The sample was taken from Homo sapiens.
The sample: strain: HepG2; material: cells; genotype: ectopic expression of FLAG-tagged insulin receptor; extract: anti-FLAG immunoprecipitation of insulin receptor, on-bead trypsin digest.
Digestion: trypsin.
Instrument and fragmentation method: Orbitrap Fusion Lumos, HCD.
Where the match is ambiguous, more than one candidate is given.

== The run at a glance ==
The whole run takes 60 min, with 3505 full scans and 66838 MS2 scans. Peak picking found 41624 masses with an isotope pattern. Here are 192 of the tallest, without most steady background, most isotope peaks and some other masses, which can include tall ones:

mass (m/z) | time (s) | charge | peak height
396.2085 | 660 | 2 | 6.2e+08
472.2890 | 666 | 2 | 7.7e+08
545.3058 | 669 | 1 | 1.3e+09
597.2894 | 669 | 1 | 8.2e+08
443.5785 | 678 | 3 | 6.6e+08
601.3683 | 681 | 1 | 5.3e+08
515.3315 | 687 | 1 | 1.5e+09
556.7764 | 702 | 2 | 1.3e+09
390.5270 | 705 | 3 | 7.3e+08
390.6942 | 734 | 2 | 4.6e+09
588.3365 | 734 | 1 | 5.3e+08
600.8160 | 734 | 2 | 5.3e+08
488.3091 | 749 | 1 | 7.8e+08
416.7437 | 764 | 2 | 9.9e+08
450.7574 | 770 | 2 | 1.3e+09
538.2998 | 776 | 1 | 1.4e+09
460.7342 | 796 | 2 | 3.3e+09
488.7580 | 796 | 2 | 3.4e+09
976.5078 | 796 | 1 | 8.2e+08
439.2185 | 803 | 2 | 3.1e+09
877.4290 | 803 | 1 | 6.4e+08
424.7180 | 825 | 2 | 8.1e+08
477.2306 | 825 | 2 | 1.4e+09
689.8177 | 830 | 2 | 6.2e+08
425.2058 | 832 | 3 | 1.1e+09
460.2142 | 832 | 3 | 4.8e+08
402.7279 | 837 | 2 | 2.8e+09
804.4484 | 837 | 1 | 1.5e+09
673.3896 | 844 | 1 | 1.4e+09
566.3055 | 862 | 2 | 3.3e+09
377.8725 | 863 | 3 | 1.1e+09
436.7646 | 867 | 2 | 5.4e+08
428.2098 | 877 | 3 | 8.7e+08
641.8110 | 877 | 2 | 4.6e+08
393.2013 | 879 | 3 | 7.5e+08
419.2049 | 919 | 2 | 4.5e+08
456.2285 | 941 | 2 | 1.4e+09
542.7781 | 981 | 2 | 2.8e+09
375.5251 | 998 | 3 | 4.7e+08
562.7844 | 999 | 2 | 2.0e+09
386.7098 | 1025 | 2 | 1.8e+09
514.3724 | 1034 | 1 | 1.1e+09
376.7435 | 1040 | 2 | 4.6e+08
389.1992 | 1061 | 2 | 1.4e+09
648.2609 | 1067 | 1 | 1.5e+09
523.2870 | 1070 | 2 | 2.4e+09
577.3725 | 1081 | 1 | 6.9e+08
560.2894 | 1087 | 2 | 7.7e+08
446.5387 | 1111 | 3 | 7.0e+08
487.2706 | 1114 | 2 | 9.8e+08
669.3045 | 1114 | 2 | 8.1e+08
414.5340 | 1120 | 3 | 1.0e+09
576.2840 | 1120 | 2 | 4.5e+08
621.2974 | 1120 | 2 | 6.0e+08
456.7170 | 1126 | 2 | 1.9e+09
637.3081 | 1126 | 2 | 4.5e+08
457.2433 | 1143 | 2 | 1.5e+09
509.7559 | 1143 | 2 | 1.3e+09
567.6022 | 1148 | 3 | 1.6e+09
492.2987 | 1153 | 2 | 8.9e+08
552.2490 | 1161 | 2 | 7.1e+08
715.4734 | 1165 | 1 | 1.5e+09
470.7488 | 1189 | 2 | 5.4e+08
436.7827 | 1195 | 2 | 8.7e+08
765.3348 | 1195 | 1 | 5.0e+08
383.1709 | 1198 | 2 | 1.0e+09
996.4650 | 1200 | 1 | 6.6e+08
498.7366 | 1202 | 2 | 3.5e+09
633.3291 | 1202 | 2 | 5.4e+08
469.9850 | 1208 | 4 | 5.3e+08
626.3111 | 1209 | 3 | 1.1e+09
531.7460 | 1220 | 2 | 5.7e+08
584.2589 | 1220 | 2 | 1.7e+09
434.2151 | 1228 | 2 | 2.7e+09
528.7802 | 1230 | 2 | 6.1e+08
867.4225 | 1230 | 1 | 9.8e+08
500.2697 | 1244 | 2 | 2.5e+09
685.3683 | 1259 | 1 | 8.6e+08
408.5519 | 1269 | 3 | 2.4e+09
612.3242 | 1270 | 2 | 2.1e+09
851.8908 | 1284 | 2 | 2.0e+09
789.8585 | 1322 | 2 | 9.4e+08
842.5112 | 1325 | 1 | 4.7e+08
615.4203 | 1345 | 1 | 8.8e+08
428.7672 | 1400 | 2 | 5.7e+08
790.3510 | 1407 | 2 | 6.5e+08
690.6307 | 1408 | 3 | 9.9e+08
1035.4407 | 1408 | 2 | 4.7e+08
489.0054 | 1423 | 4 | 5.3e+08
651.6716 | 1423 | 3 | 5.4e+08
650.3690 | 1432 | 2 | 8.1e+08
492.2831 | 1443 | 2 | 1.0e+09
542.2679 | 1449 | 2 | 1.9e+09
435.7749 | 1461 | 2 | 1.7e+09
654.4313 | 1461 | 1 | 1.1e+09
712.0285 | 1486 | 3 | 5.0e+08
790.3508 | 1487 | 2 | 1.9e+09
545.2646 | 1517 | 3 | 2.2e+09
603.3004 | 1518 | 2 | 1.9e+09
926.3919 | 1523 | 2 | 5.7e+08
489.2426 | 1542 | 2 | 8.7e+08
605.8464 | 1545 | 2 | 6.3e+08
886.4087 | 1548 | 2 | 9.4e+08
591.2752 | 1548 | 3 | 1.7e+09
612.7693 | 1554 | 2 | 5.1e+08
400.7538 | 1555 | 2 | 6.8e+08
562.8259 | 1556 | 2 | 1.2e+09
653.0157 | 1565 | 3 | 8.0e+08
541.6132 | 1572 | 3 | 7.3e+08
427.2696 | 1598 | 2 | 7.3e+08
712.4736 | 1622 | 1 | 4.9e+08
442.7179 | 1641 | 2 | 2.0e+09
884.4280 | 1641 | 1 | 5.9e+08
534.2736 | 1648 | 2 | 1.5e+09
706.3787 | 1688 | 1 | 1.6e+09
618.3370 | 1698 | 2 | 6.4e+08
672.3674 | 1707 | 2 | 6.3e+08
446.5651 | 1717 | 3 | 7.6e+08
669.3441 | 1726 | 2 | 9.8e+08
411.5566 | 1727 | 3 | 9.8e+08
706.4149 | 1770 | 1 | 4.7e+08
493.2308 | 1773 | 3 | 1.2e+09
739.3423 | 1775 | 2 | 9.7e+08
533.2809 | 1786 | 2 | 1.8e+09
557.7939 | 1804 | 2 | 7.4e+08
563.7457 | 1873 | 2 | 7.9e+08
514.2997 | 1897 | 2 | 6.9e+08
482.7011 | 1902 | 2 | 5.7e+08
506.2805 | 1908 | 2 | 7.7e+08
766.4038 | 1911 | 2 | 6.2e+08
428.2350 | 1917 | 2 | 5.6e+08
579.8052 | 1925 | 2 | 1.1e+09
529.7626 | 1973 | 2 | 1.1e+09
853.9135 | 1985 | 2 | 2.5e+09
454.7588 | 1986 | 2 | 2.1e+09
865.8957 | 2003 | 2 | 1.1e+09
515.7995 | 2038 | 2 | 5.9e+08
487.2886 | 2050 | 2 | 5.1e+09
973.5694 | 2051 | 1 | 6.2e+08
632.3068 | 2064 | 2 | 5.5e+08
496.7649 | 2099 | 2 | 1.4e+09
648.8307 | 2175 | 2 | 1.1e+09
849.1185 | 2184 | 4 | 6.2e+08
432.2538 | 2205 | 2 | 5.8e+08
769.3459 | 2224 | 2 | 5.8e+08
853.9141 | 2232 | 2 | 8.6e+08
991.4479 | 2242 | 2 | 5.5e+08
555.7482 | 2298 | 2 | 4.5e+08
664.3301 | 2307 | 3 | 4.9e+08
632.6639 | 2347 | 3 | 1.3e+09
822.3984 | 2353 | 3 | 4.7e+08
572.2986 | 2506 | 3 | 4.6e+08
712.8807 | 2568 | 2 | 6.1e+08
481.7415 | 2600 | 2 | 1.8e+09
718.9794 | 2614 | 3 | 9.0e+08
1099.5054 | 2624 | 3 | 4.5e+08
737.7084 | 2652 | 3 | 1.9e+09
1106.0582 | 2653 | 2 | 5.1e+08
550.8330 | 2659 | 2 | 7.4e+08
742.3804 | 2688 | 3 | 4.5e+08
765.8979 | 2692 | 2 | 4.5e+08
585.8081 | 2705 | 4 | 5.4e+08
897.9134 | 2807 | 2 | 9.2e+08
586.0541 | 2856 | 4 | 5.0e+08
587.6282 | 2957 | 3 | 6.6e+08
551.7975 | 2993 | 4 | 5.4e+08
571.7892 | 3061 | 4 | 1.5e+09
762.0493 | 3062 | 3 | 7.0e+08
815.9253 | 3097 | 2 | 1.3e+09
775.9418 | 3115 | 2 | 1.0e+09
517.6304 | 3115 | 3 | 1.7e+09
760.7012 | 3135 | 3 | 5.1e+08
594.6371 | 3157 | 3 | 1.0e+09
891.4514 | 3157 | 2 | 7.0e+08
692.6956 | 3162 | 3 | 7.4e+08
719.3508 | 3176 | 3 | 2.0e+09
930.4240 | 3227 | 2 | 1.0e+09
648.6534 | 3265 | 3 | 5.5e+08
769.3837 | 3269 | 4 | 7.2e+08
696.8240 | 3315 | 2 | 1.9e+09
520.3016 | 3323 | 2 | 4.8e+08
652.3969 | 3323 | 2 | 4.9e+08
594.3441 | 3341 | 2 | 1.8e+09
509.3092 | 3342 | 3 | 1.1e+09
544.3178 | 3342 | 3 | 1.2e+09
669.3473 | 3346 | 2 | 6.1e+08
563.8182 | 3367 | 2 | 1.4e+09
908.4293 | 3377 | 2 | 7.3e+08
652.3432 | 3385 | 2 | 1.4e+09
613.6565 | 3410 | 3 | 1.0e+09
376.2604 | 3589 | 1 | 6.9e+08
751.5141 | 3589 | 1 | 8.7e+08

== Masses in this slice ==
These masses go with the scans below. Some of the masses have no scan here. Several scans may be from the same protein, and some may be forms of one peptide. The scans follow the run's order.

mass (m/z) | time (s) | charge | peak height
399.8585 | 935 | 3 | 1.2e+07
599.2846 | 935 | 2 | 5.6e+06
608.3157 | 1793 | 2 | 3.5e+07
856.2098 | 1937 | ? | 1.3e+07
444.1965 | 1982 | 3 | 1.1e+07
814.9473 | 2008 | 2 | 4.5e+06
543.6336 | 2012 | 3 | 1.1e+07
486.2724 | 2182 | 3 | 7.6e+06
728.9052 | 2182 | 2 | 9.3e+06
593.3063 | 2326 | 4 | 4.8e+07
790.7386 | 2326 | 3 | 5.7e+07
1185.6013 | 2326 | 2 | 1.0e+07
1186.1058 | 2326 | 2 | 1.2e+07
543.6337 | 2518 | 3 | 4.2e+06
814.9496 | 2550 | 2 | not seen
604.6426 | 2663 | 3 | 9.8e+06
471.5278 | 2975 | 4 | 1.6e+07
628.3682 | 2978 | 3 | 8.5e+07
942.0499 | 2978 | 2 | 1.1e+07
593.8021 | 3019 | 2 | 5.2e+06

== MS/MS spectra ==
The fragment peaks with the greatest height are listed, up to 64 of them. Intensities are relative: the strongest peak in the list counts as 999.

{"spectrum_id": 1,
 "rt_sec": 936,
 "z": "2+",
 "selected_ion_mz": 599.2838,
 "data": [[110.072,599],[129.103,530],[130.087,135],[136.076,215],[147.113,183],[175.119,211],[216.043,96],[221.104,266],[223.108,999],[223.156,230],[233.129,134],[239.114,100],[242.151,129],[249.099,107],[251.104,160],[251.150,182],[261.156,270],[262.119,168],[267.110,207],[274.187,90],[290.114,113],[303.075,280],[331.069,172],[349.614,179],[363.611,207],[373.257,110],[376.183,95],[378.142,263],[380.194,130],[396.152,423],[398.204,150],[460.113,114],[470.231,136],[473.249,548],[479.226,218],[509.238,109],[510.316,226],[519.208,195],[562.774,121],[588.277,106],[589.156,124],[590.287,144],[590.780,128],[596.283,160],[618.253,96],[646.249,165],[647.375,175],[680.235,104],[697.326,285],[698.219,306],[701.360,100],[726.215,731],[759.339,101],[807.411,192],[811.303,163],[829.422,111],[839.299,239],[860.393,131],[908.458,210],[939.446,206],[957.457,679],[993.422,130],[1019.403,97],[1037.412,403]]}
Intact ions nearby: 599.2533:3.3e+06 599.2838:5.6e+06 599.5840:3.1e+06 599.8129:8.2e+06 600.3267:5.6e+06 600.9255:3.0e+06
What each peak is:
y1 175.12
y2 274.19
y3 373.26
y4 510.32
y5 647.38
y6 807.41
imm H 110.07
Candidate: EFNC[+57.0215]HHVVR
Match probability: 0.90
Further peaks fit a co-eluting peptide: IQQQLDPSNR, charge 2, m/z 599.81; its peaks: b2 242.15, y4 473.25, y5 588.28, y6 701.36, y7 829.42

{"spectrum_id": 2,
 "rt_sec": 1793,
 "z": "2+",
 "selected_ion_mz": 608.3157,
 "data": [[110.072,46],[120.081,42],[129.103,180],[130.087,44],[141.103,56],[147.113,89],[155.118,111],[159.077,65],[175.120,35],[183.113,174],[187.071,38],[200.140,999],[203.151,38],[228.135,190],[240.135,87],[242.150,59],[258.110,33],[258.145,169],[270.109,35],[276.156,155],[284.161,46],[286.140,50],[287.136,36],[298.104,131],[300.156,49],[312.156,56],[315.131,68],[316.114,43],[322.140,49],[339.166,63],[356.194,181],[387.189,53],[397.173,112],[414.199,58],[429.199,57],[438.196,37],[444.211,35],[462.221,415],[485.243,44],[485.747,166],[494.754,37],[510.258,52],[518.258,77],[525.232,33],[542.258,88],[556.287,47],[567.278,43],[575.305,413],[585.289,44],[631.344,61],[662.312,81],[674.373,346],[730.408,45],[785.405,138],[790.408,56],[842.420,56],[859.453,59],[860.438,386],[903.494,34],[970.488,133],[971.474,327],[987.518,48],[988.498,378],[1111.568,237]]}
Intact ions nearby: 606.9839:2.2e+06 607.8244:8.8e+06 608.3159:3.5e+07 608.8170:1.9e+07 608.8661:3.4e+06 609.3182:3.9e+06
What each peak is:
y1 147.11
y2 276.16
y4 462.22
y5 575.31
y6 674.37
y7 860.44
y8 988.50
y8²⁺ 494.75
b2 228.14
b3 356.19
b4 542.26
y1-H2O 129.10
y1-NH3 130.09
y2-H2O 258.15
y3-H2O 387.19
y4-H2O 444.21
y7-H2O 842.42
y8-H2O 970.49
y8-NH3 971.47
y8-H2O²⁺ 485.75
b3-NH3 339.17
b4-NH3 525.23
a2 200.14
int GE-CO 159.08
int GE 187.07
int LQ 242.15
int E[+57.0215]V 286.14
int QE[+57.0215]-CO 287.14
int GEE-H2O 298.10
int LGE 300.16
int QE[+57.0215] 315.13
int GEE 316.11
int QE[+57.0215]V 414.20
int LGEE 429.20
Candidate: NLQE[+57.0215]VLGEEK
Match probability: 0.90

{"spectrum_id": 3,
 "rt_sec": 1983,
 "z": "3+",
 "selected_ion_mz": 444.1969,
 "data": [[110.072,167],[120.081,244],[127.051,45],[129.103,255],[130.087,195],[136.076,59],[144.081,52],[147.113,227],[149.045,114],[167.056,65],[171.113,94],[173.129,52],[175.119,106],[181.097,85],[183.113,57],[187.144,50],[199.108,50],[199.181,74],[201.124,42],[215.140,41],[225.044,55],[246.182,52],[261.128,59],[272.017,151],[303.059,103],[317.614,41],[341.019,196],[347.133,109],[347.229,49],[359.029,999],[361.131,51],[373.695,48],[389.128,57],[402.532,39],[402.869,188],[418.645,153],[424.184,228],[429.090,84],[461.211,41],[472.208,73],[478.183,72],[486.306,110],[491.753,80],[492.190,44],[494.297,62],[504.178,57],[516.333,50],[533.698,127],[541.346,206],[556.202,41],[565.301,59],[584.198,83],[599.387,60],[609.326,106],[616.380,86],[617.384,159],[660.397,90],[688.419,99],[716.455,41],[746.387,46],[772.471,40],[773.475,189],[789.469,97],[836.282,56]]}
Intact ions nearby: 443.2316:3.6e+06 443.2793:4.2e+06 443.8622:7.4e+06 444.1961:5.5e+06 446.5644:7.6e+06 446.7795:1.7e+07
What each peak is:
y1 147.11
y2 246.18
y3 347.23
y4 494.30
y5 609.33
y1-H2O 129.10
y1-NH3 130.09
imm F 120.08
Candidate: N[+0.9840]C[+57.0215]M[+15.9949]VAEDFTVK
Match probability: 0.65
Runners-up: NC[+57.0215]M[+15.9949]VAEDFTVK as its M+1 isotope (confidence 0.10); something unlisted (confidence 0.25)

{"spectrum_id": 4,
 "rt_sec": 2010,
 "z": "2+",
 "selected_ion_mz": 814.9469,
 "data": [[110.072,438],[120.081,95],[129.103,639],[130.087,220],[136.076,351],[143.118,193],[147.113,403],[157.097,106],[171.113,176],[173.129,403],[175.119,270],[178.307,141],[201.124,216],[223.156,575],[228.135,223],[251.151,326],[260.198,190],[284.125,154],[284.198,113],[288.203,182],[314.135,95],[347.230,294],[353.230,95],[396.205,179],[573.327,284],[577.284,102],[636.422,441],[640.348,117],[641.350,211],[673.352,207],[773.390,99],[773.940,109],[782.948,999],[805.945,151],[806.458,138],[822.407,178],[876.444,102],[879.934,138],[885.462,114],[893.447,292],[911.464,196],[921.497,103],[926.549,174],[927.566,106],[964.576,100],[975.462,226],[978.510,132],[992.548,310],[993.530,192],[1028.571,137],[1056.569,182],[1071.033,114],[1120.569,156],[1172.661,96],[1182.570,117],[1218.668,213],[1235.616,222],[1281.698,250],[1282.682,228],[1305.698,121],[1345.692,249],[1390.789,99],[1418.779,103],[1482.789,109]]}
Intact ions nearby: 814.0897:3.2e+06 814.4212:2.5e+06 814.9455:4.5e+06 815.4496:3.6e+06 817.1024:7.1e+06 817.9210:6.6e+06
What each peak is:
y1 147.11
y2 260.20
y3 347.23
y5 573.33
y11 1345.69
y11²⁺ 673.35
b2 171.11
b3 284.20
b6 636.42
b9 1056.57
b13 1482.79
y1-H2O 129.10
y1-NH3 130.09
y8-H2O 975.46
y11-CH4SO 1281.70
y11-CH4SO²⁺ 641.35
b11-CH4SO 1218.67
b12-CH4SO 1305.70
b13-CH4SO 1418.78
a2 143.12
a9 1028.57
precursor-CH4SO²⁺ 782.95
precursor-H2O²⁺ 805.95
int SPE 314.14
int PVR 353.23
Candidate: GLLPVRWM[+15.9949]SPESLK
Match probability: 0.99

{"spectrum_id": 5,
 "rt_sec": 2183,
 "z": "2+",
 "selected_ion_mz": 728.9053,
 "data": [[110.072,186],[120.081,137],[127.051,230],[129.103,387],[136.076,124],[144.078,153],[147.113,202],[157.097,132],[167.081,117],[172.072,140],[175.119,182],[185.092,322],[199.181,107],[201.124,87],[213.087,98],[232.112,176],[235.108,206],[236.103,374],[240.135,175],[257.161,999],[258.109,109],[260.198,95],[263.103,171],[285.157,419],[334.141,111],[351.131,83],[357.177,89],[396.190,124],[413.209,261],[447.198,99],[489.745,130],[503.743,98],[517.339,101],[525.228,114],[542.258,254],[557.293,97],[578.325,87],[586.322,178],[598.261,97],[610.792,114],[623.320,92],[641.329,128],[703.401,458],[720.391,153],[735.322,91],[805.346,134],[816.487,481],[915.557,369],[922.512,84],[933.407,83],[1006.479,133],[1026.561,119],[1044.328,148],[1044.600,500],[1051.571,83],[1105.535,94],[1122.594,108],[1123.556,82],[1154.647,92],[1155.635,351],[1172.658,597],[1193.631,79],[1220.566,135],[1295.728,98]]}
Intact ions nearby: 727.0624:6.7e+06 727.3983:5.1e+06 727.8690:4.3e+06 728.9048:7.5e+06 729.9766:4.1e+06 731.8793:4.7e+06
Relative to scan 2, the neutral mass is about 241.18 Da heavier. The peaks in common include that scan's b4 and y1. Shifted by that mass: that scan's y2 to 517.34 (y4 here), y4 to 703.40 (y6 here), y5 to 816.49 (y7 here), y6 to 915.56 (y8 here).
What each peak is:
y1 147.11
y2 260.20
y4 517.34
y6 703.40
y7 816.49
y8 915.56
y9 1044.60
y10 1172.66
b1 172.07
b2 285.16
b4 542.26
b5 641.33
y1-H2O 129.10
y10-H2O 1154.65
y10-NH3 1155.64
y10-NH3²⁺ 578.33
b3-NH3 396.19
b4-NH3 525.23
b5-H2O 623.32
a1 144.08
a2 257.16
precursor-NH3²⁺ 720.39
int QE 258.11
int QEV 357.18
Candidate: [+57.0215]-NLQEVLGEEKLK
Match probability: 0.50
Runners-up: something unlisted (confidence 0.50)

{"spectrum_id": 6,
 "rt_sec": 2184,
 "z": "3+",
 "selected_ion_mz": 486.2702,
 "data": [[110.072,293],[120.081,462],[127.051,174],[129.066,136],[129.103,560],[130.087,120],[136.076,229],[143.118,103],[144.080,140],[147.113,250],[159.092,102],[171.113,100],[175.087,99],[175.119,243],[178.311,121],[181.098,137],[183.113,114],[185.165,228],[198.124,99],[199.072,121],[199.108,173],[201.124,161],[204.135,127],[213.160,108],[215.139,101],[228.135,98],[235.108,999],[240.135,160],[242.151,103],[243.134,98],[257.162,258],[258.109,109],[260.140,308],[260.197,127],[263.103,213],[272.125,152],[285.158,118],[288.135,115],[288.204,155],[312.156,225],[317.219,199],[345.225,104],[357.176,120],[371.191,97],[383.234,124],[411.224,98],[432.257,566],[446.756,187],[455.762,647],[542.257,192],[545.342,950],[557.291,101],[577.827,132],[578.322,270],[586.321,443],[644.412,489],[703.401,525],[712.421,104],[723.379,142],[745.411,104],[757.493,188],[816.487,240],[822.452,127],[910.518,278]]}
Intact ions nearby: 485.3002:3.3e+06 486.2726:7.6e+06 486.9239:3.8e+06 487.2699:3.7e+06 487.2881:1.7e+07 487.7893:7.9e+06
What each peak is:
y1 147.11
y2 260.20
y6 703.40
y7 816.49
b2 285.16
b4 542.26
y1-H2O 129.10
y1-NH3 130.09
y10-H2O²⁺ 577.83
y10-NH3²⁺ 578.32
a2 257.16
Candidate: [+57.0215]-NLQEVLGEEKLK
Match probability: 0.35
Runners-up: NLQE[+57.0215]VLGEEKLK (confidence 0.35); something unlisted (confidence 0.30)

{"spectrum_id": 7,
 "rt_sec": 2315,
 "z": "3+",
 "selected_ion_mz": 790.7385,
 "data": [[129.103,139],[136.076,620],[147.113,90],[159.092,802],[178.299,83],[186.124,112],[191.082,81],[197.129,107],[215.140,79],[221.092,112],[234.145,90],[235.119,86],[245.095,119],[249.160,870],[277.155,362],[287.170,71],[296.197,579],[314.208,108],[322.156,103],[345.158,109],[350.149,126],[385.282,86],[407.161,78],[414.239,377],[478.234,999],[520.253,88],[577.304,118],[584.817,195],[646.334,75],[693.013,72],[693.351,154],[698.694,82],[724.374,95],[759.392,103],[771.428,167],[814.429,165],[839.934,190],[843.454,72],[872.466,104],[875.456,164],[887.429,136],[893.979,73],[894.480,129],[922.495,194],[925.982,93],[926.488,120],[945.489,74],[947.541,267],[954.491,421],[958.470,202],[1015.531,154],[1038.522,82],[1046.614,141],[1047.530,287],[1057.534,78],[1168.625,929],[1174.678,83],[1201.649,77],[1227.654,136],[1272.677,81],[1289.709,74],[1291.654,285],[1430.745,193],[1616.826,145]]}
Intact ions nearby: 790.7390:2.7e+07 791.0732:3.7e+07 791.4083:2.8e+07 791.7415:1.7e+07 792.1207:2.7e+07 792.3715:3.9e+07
What each peak is:
y1 147.11
y2 234.15
y4 478.23
y5 577.30
y6 724.37
y7 887.43
y8 958.47
y9 1057.53
y11 1291.65
y11²⁺ 646.33
y15²⁺ 839.93
y16²⁺ 875.46
y17²⁺ 925.98
y18²⁺ 954.49
y19²⁺ 1047.53
y19³⁺ 698.69
b2 277.16
b4 520.25
y1-H2O 129.10
y4-CH4SO 414.24
y8-CH4SO 894.48
y11-CH4SO 1227.65
y16-CH4SO²⁺ 843.45
y17-CH4SO²⁺ 893.98
y18-CH4SO²⁺ 922.50
y18-H2O²⁺ 945.49
y19-CH4SO²⁺ 1015.53
y19-H2O²⁺ 1038.52
a2 249.16
int GK 186.12
int VP 197.13
int PH 235.12
int PM[+15.9949] 245.10
int TGK 287.17
int YW-CO 322.16
int WGT 345.16
int YW 350.15
imm Y 136.08
imm W 159.09
y17²⁺ M+1 926.49
Candidate: IYWGTATTGKPHVAYFVPM[+15.9949]SK
Match probability: 0.99

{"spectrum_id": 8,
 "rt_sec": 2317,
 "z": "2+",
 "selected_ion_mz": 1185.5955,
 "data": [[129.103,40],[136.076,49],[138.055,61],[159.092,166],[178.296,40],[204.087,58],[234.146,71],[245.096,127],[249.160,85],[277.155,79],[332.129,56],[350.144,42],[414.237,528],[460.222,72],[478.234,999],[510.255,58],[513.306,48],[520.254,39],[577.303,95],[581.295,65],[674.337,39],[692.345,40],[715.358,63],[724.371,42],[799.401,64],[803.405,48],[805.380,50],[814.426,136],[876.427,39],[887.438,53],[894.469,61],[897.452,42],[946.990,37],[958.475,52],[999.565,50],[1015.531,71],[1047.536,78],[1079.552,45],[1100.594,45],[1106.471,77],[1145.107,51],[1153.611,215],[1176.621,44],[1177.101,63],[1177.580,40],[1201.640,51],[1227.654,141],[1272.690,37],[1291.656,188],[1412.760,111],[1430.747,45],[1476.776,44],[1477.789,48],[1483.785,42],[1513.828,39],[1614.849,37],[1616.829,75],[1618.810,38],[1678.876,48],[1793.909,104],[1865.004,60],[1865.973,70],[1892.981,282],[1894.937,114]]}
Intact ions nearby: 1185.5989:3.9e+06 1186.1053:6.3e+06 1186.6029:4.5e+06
Same neutral mass as scan 7, in a different charge state and at about the same time. Shared peaks include that scan's y2, y4, y5, y6, y7, y8, y11 and y19²⁺.
What each peak is:
y2 234.15
y4 478.23
y5 577.30
y6 724.37
y7 887.44
y8 958.48
y11 1291.66
y13 1476.78
y15 1678.88
y19²⁺ 1047.54
b2 277.16
b4 520.25
b6 692.35
b10 1079.55
b11 1176.62
b14 1483.79
b16 1793.91
b16²⁺ 897.45
b17 1892.98
b17²⁺ 946.99
y1-H2O 129.10
y4-CH4SO 414.24
y4-H2O 460.22
y5-CH4SO 513.31
y10-NH3 1177.58
y11-CH4SO 1227.65
y14-CH4SO 1513.83
y19-CH4SO²⁺ 1015.53
b6-H2O 674.34
b8-H2O 876.43
a2 249.16
precursor-CH4SO²⁺ 1153.61
precursor-NH3²⁺ 1177.10
int PM[+15.9949] 245.10
int PM[+15.9949]S 332.13
int PHVAYF 715.36
imm Y 136.08
imm W 159.09
y13 M+1 1477.79
Candidate: IYWGTATTGKPHVAYFVPM[+15.9949]SK
Match probability: 0.90

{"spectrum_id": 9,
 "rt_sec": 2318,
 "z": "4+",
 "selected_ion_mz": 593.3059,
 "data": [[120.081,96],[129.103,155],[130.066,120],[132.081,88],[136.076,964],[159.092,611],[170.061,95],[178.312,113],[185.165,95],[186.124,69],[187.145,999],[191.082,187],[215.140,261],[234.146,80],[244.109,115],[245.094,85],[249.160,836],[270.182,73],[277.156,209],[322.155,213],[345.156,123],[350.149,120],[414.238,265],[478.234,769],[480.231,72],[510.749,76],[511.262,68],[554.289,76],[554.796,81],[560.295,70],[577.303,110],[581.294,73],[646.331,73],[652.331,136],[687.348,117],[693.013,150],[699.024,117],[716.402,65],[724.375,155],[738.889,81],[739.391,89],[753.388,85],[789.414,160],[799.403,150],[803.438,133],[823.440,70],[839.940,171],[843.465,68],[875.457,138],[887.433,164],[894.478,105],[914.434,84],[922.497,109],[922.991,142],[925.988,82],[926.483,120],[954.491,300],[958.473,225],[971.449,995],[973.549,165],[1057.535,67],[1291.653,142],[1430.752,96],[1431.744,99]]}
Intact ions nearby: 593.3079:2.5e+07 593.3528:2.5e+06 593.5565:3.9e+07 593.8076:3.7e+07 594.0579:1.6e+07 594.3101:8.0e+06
Same neutral mass as scan 7, in a different charge state and at about the same time. Recurring here: scan 7's y8, y9, y11, y11²⁺, y15²⁺, y16²⁺, y17²⁺ and y18²⁺.
What each peak is:
y2 234.15
y4 478.23
y5 577.30
y6 724.38
y7 887.43
y8 958.47
y9 1057.54
y11 1291.65
y11²⁺ 646.33
y13²⁺ 738.89
y14²⁺ 789.41
y15²⁺ 839.94
y15³⁺ 560.30
y16²⁺ 875.46
y17²⁺ 925.99
y18²⁺ 954.49
b2 277.16
y1-H2O 129.10
y4-CH4SO 414.24
y7-CH4SO 823.44
y8-CH4SO 894.48
y18-CH4SO²⁺ 922.50
a2 249.16
int GK 186.12
int WG 244.11
int PM[+15.9949] 245.09
int YW-CO 322.16
int WGT 345.16
int YW 350.15
imm F 120.08
imm Y 136.08
imm W 159.09
y13²⁺ M+1 739.39
y18-CH4SO²⁺ M+1 922.99
y17²⁺ M+1 926.48
Candidate: IYWGTATTGKPHVAYFVPM[+15.9949]SK
Match probability: 0.99

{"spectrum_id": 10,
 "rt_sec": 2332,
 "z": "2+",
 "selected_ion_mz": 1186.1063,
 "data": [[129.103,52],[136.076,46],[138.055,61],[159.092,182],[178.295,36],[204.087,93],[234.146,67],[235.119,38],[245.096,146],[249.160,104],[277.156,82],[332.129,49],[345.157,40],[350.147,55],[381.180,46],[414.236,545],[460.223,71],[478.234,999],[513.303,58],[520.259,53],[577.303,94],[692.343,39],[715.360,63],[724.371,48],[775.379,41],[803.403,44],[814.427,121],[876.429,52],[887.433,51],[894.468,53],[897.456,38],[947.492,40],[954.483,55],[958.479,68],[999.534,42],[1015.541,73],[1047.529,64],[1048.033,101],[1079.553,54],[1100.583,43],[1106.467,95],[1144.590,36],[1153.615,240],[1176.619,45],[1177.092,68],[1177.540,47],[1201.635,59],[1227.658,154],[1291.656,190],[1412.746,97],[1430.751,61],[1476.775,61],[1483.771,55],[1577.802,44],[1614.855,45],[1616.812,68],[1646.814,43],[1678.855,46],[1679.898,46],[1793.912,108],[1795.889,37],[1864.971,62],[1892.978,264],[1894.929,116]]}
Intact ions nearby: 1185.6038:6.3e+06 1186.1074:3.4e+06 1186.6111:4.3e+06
What each peak is:
y2 234.15
y3 381.18
y4 478.23
y5 577.30
y6 724.37
y7 887.43
y8 958.48
y11 1291.66
y13 1476.78
y14 1577.80
y15 1678.86
y18²⁺ 954.48
y19²⁺ 1047.53
b2 277.16
b4 520.26
b6 692.34
b10 1079.55
b11 1176.62
b13 1412.75
b14 1483.77
b15 1646.81
b16 1793.91
b16²⁺ 897.46
b17 1892.98
y1-H2O 129.10
y4-CH4SO 414.24
y4-H2O 460.22
y5-CH4SO 513.30
y8-CH4SO 894.47
y11-CH4SO 1227.66
b7-H2O 775.38
b8-H2O 876.43
a2 249.16
a17 1864.97
precursor-NH3²⁺ 1177.09
int PH 235.12
int PM[+15.9949] 245.10
int PM[+15.9949]S 332.13
int WGT 345.16
int PHVAYF 715.36
imm Y 136.08
imm W 159.09
y19²⁺ M+1 1048.03
Candidate: IYWGTATTGKPHVAYFVPM[+15.9949]SK as its M+1 isotope
Match probability: 0.99

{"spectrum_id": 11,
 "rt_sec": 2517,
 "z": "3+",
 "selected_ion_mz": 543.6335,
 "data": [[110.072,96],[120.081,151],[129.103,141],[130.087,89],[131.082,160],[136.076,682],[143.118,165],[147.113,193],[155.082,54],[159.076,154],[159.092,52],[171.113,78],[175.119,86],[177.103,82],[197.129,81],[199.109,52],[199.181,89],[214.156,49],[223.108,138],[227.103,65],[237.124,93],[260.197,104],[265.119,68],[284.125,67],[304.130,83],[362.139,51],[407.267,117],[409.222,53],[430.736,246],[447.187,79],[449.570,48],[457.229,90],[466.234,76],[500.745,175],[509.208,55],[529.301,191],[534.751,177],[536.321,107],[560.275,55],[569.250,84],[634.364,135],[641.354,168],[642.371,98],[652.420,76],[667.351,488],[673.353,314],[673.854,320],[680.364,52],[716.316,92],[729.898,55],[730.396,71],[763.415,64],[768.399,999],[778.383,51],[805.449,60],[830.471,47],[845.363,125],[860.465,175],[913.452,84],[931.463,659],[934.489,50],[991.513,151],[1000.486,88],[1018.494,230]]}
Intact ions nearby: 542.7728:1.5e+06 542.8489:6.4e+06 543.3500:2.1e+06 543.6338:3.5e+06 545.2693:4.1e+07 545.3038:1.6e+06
The same neutral mass as scan 4, in a different charge state, but 8 min later. Recurring here: that scan's b2, y1, y2 and y11²⁺.
What each peak is:
y1 147.11
y2 260.20
y11²⁺ 673.35
y12²⁺ 729.90
b2 171.11
y1-H2O 129.10
y1-NH3 130.09
y11-CH4SO²⁺ 641.35
a2 143.12
imm W 159.09
y11²⁺ M+1 673.85
y12²⁺ M+1 730.40
Candidate: GLLPVRWM[+15.9949]SPESLK
Match probability: 0.90

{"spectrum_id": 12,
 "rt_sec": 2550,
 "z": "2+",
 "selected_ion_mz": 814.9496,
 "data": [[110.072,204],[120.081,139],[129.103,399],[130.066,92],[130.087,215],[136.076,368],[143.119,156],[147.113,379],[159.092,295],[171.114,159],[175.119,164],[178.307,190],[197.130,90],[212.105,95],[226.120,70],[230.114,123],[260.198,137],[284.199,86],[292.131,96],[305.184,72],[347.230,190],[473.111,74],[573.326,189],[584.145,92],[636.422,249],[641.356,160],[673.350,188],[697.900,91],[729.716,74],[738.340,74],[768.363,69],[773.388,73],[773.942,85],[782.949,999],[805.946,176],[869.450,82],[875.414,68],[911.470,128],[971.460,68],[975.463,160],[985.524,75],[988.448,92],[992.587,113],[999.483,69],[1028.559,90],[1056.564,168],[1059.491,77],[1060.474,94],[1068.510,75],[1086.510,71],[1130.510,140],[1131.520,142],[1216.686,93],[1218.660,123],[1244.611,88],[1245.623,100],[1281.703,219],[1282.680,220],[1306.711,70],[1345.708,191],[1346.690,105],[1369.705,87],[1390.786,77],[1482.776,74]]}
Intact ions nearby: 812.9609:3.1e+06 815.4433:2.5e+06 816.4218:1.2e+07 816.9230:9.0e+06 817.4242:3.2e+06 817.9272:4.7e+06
The same precursor as scan 4, but 9 min later. The peaks in common include that scan's b9, b13, y1, y2, y3, y5, y11 and y11²⁺.
What each peak is:
y1 147.11
y2 260.20
y3 347.23
y5 573.33
y11 1345.71
y11²⁺ 673.35
b2 171.11
b3 284.20
b6 636.42
b9 1056.56
b11 1282.68
b12 1369.71
b13 1482.78
y1-H2O 129.10
y1-NH3 130.09
y8-H2O 975.46
y11-CH4SO 1281.70
y11-CH4SO²⁺ 641.36
a2 143.12
precursor-CH4SO²⁺ 782.95
precursor-H2O²⁺ 805.95
imm W 159.09
Candidate: GLLPVRWM[+15.9949]SPESLK
Match probability: 0.99

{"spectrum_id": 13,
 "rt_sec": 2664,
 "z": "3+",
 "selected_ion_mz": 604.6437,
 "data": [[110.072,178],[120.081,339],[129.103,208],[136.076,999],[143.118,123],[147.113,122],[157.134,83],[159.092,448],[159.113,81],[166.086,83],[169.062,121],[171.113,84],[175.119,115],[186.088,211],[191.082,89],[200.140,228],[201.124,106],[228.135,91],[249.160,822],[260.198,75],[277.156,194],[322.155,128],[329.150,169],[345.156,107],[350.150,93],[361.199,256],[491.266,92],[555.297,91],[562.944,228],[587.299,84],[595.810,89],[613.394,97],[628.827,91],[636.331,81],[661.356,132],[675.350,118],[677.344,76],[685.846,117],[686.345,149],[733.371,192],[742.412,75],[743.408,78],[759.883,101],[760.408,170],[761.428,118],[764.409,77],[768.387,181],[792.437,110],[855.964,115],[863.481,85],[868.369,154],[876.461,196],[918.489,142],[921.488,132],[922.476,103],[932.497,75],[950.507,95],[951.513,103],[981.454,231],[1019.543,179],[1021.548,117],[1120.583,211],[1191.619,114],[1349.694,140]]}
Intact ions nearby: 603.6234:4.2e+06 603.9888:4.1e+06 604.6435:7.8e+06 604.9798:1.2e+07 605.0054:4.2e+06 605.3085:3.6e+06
Compared with scan 8, this peptide measures about 558.27 Da lighter. The peaks in common include scan 8's b2. Shifted by that mass, divided by the ion's charge: that scan's y13 to 918.49 (y8 here), y19²⁺ to 768.39 (y14²⁺ here).
What each peak is:
y1 166.09
y2 329.15
y6 733.37
y8 918.49
y9 1019.54
y10 1120.58
y11 1191.62
y13 1349.69
y13²⁺ 675.35
y14²⁺ 768.39
b2 277.16
y14-NH3²⁺ 759.88
a2 249.16
int VA-CO 143.12
int VA 171.11
int YW-CO 322.16
int WGT 345.16
int YW 350.15
imm H 110.07
imm F 120.08
imm Y 136.08
imm W 159.09
Candidate: IYWGTATTGKPHVAYF
Match probability: 0.99

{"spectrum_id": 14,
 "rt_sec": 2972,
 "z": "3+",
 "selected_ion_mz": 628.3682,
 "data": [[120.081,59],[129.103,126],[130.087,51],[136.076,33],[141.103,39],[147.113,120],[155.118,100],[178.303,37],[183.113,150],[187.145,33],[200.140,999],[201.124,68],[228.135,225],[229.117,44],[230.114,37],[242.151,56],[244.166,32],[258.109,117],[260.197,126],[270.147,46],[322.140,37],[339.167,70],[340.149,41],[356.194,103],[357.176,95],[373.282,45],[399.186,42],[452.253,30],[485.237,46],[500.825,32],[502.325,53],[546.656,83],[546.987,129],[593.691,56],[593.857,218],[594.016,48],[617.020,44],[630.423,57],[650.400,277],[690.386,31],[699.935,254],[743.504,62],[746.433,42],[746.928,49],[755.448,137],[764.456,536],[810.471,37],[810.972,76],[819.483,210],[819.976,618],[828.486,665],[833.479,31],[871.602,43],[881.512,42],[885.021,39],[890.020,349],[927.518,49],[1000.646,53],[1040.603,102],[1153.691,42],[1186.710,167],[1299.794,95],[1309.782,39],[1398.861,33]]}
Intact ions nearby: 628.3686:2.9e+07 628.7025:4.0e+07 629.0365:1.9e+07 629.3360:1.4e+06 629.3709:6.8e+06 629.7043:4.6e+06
Relative to scan 2, this peptide measures about 667.47 Da heavier. Shared peaks include that scan's b2, b3 and y1. Moved by the same mass, divided by the ion's charge: scan 2's y8²⁺ to 828.49 (y14²⁺ here).
What each peak is:
y1 147.11
y2 260.20
y3 373.28
y3²⁺ 187.15
y4 502.33
y5 630.42
y6 743.50
y7 871.60
y8 1000.65
y8²⁺ 500.83
y10 1186.71
y10²⁺ 593.86
y11 1299.79
y11²⁺ 650.40
y12 1398.86
y12²⁺ 699.94
y13²⁺ 764.46
y14²⁺ 828.49
y15²⁺ 885.02
b2 228.14
b3 356.19
b4 485.24
y1-H2O 129.10
y1-NH3 130.09
y13-H2O²⁺ 755.45
y14-H2O²⁺ 819.48
y14-NH3²⁺ 819.98
b3-NH3 339.17
a2 200.14
int EV-CO 201.12
int EV 229.12
int QE-CO 230.11
int LQ 242.15
int QE 258.11
int QEV 357.18
Candidate: NLQEVLGEEKLKEILK
Match probability: 0.99

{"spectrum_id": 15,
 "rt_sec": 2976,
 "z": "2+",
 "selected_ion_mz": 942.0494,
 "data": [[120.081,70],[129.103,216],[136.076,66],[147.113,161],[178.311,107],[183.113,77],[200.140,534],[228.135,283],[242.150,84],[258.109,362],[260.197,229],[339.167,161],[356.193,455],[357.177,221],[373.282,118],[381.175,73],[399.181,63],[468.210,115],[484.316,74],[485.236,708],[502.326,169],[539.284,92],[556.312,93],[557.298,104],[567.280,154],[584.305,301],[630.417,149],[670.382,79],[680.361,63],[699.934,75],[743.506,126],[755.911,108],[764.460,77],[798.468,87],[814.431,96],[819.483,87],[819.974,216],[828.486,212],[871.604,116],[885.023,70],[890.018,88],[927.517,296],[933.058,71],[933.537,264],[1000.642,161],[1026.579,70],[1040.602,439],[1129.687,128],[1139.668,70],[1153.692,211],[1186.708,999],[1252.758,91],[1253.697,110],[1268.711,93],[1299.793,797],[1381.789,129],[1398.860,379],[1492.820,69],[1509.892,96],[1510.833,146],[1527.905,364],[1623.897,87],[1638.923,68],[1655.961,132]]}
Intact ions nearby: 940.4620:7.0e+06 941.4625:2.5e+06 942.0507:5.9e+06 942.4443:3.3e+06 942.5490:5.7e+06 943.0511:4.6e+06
Same neutral mass as scan 14, in a different charge state and at about the same time. The peaks in common include scan 14's y8, y10, y11, y12, y12²⁺, y13²⁺, y14²⁺ and y15²⁺.
What each peak is:
y1 147.11
y2 260.20
y3 373.28
y4 502.33
y5 630.42
y6 743.51
y7 871.60
y8 1000.64
y9 1129.69
y10 1186.71
y11 1299.79
y12 1398.86
y12²⁺ 699.93
y13 1527.91
y13²⁺ 764.46
y14 1655.96
y14²⁺ 828.49
y15²⁺ 885.02
b2 228.14
b3 356.19
b4 485.24
b5 584.31
b13²⁺ 755.91
b14 1623.90
y1-H2O 129.10
y4-H2O 484.32
y13-H2O 1509.89
y14-NH3 1638.92
y14-H2O²⁺ 819.48
y14-NH3²⁺ 819.97
b3-NH3 339.17
b4-NH3 468.21
b5-NH3 567.28
b6-NH3 680.36
a2 200.14
a5 556.31
precursor-NH3²⁺ 933.54
int LQ 242.15
int QE 258.11
int QEV 357.18
Candidate: NLQEVLGEEKLKEILK
Match probability: 0.99

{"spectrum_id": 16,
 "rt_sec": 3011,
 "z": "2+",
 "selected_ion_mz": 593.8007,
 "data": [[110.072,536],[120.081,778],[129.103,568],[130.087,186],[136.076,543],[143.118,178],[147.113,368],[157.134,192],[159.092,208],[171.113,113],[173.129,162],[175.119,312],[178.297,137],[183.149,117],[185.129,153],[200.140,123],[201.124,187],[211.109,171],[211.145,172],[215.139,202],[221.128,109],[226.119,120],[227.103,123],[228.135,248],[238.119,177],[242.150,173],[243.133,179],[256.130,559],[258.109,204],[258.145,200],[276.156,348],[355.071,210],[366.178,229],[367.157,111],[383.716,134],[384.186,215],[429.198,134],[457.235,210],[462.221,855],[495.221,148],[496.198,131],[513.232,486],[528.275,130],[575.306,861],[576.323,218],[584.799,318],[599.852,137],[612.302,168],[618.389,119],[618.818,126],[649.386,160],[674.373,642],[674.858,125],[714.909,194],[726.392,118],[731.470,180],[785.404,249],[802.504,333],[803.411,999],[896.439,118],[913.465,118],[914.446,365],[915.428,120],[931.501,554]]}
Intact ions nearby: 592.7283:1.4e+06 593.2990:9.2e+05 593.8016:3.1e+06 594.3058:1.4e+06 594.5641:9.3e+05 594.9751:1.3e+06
Relative to scan 2, this peptide measures about 29.03 Da lighter. Shared peaks include scan 2's y1, y2, y4, y5 and y6. Shifted by that mass: scan 2's b4 to 513.23.
What each peak is:
y1 147.11
y2 276.16
y4 462.22
y5 575.31
y6 674.37
y7 803.41
b2 256.13
b3 384.19
b4 513.23
b5 612.30
y1-H2O 129.10
y1-NH3 130.09
y2-H2O 258.15
y7-H2O 785.40
y8-H2O 913.47
y8-NH3 914.45
y8-H2O²⁺ 457.24
b2-H2O 238.12
b3-H2O 366.18
b4-H2O 495.22
a2 228.14
precursor-H2O²⁺ 584.80
int LG-CO 143.12
int LG 171.11
int LQ 242.15
int QE 258.11
int LGEE 429.20
Candidate: [+27.9949]-NLQEVLGEEK
Match probability: 0.75
Runners-up: something unlisted (confidence 0.25)

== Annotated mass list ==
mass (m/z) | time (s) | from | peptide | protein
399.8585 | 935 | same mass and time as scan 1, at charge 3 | EFNC[+57.0215]HHVVR | IGF1R
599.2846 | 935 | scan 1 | EFNC[+57.0215]HHVVR | IGF1R
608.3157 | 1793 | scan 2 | NLQE[+57.0215]VLGEEK | YARS1
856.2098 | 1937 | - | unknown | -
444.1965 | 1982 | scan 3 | N[+0.9840]C[+57.0215]M[+15.9949]VAEDFTVK (uncertain) | IGF1R, if the peptide is right
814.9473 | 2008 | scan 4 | GLLPVRWM[+15.9949]SPESLK | IGF1R
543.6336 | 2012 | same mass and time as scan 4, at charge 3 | GLLPVRWM[+15.9949]SPESLK | IGF1R
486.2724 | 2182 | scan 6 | [+57.0215]-NLQEVLGEEKLK (only a guess) | YARS1, if the peptide is right
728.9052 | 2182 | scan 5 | [+57.0215]-NLQEVLGEEKLK (uncertain) | YARS1, if the peptide is right
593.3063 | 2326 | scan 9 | IYWGTATTGKPHVAYFVPM[+15.9949]SK | YARS1
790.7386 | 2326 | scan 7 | IYWGTATTGKPHVAYFVPM[+15.9949]SK | YARS1
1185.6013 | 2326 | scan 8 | IYWGTATTGKPHVAYFVPM[+15.9949]SK | YARS1
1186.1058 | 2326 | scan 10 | IYWGTATTGKPHVAYFVPM[+15.9949]SK as its M+1 isotope | YARS1
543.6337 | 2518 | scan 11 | GLLPVRWM[+15.9949]SPESLK | IGF1R
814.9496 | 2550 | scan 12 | GLLPVRWM[+15.9949]SPESLK | IGF1R
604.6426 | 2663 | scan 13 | IYWGTATTGKPHVAYF | YARS1
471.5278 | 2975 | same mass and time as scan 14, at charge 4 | NLQEVLGEEKLKEILK | YARS1
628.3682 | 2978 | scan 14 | NLQEVLGEEKLKEILK | YARS1
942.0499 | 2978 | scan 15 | NLQEVLGEEKLKEILK | YARS1
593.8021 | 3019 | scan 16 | [+27.9949]-NLQEVLGEEK (uncertain) | YARS1, if the peptide is right

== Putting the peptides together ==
- Scans 1, 4, 11 and 12: 2 peptides of Insulin-like growth factor 1 receptor (IGF1R, P08069). These scans cover residues 1056-1064 and 1172-1185 of its 1367 residues. Scan 3 may belong here too.
- Scans 2, 7, 8, 9, 10, 13, 14 and 15: 4 peptides of Tyrosine--tRNA ligase, cytoplasmic (YARS1, P54577). These scans cover residues 17-32 and 38-58 of its 528 residues. Scans 5, 6 and 16 may belong here too.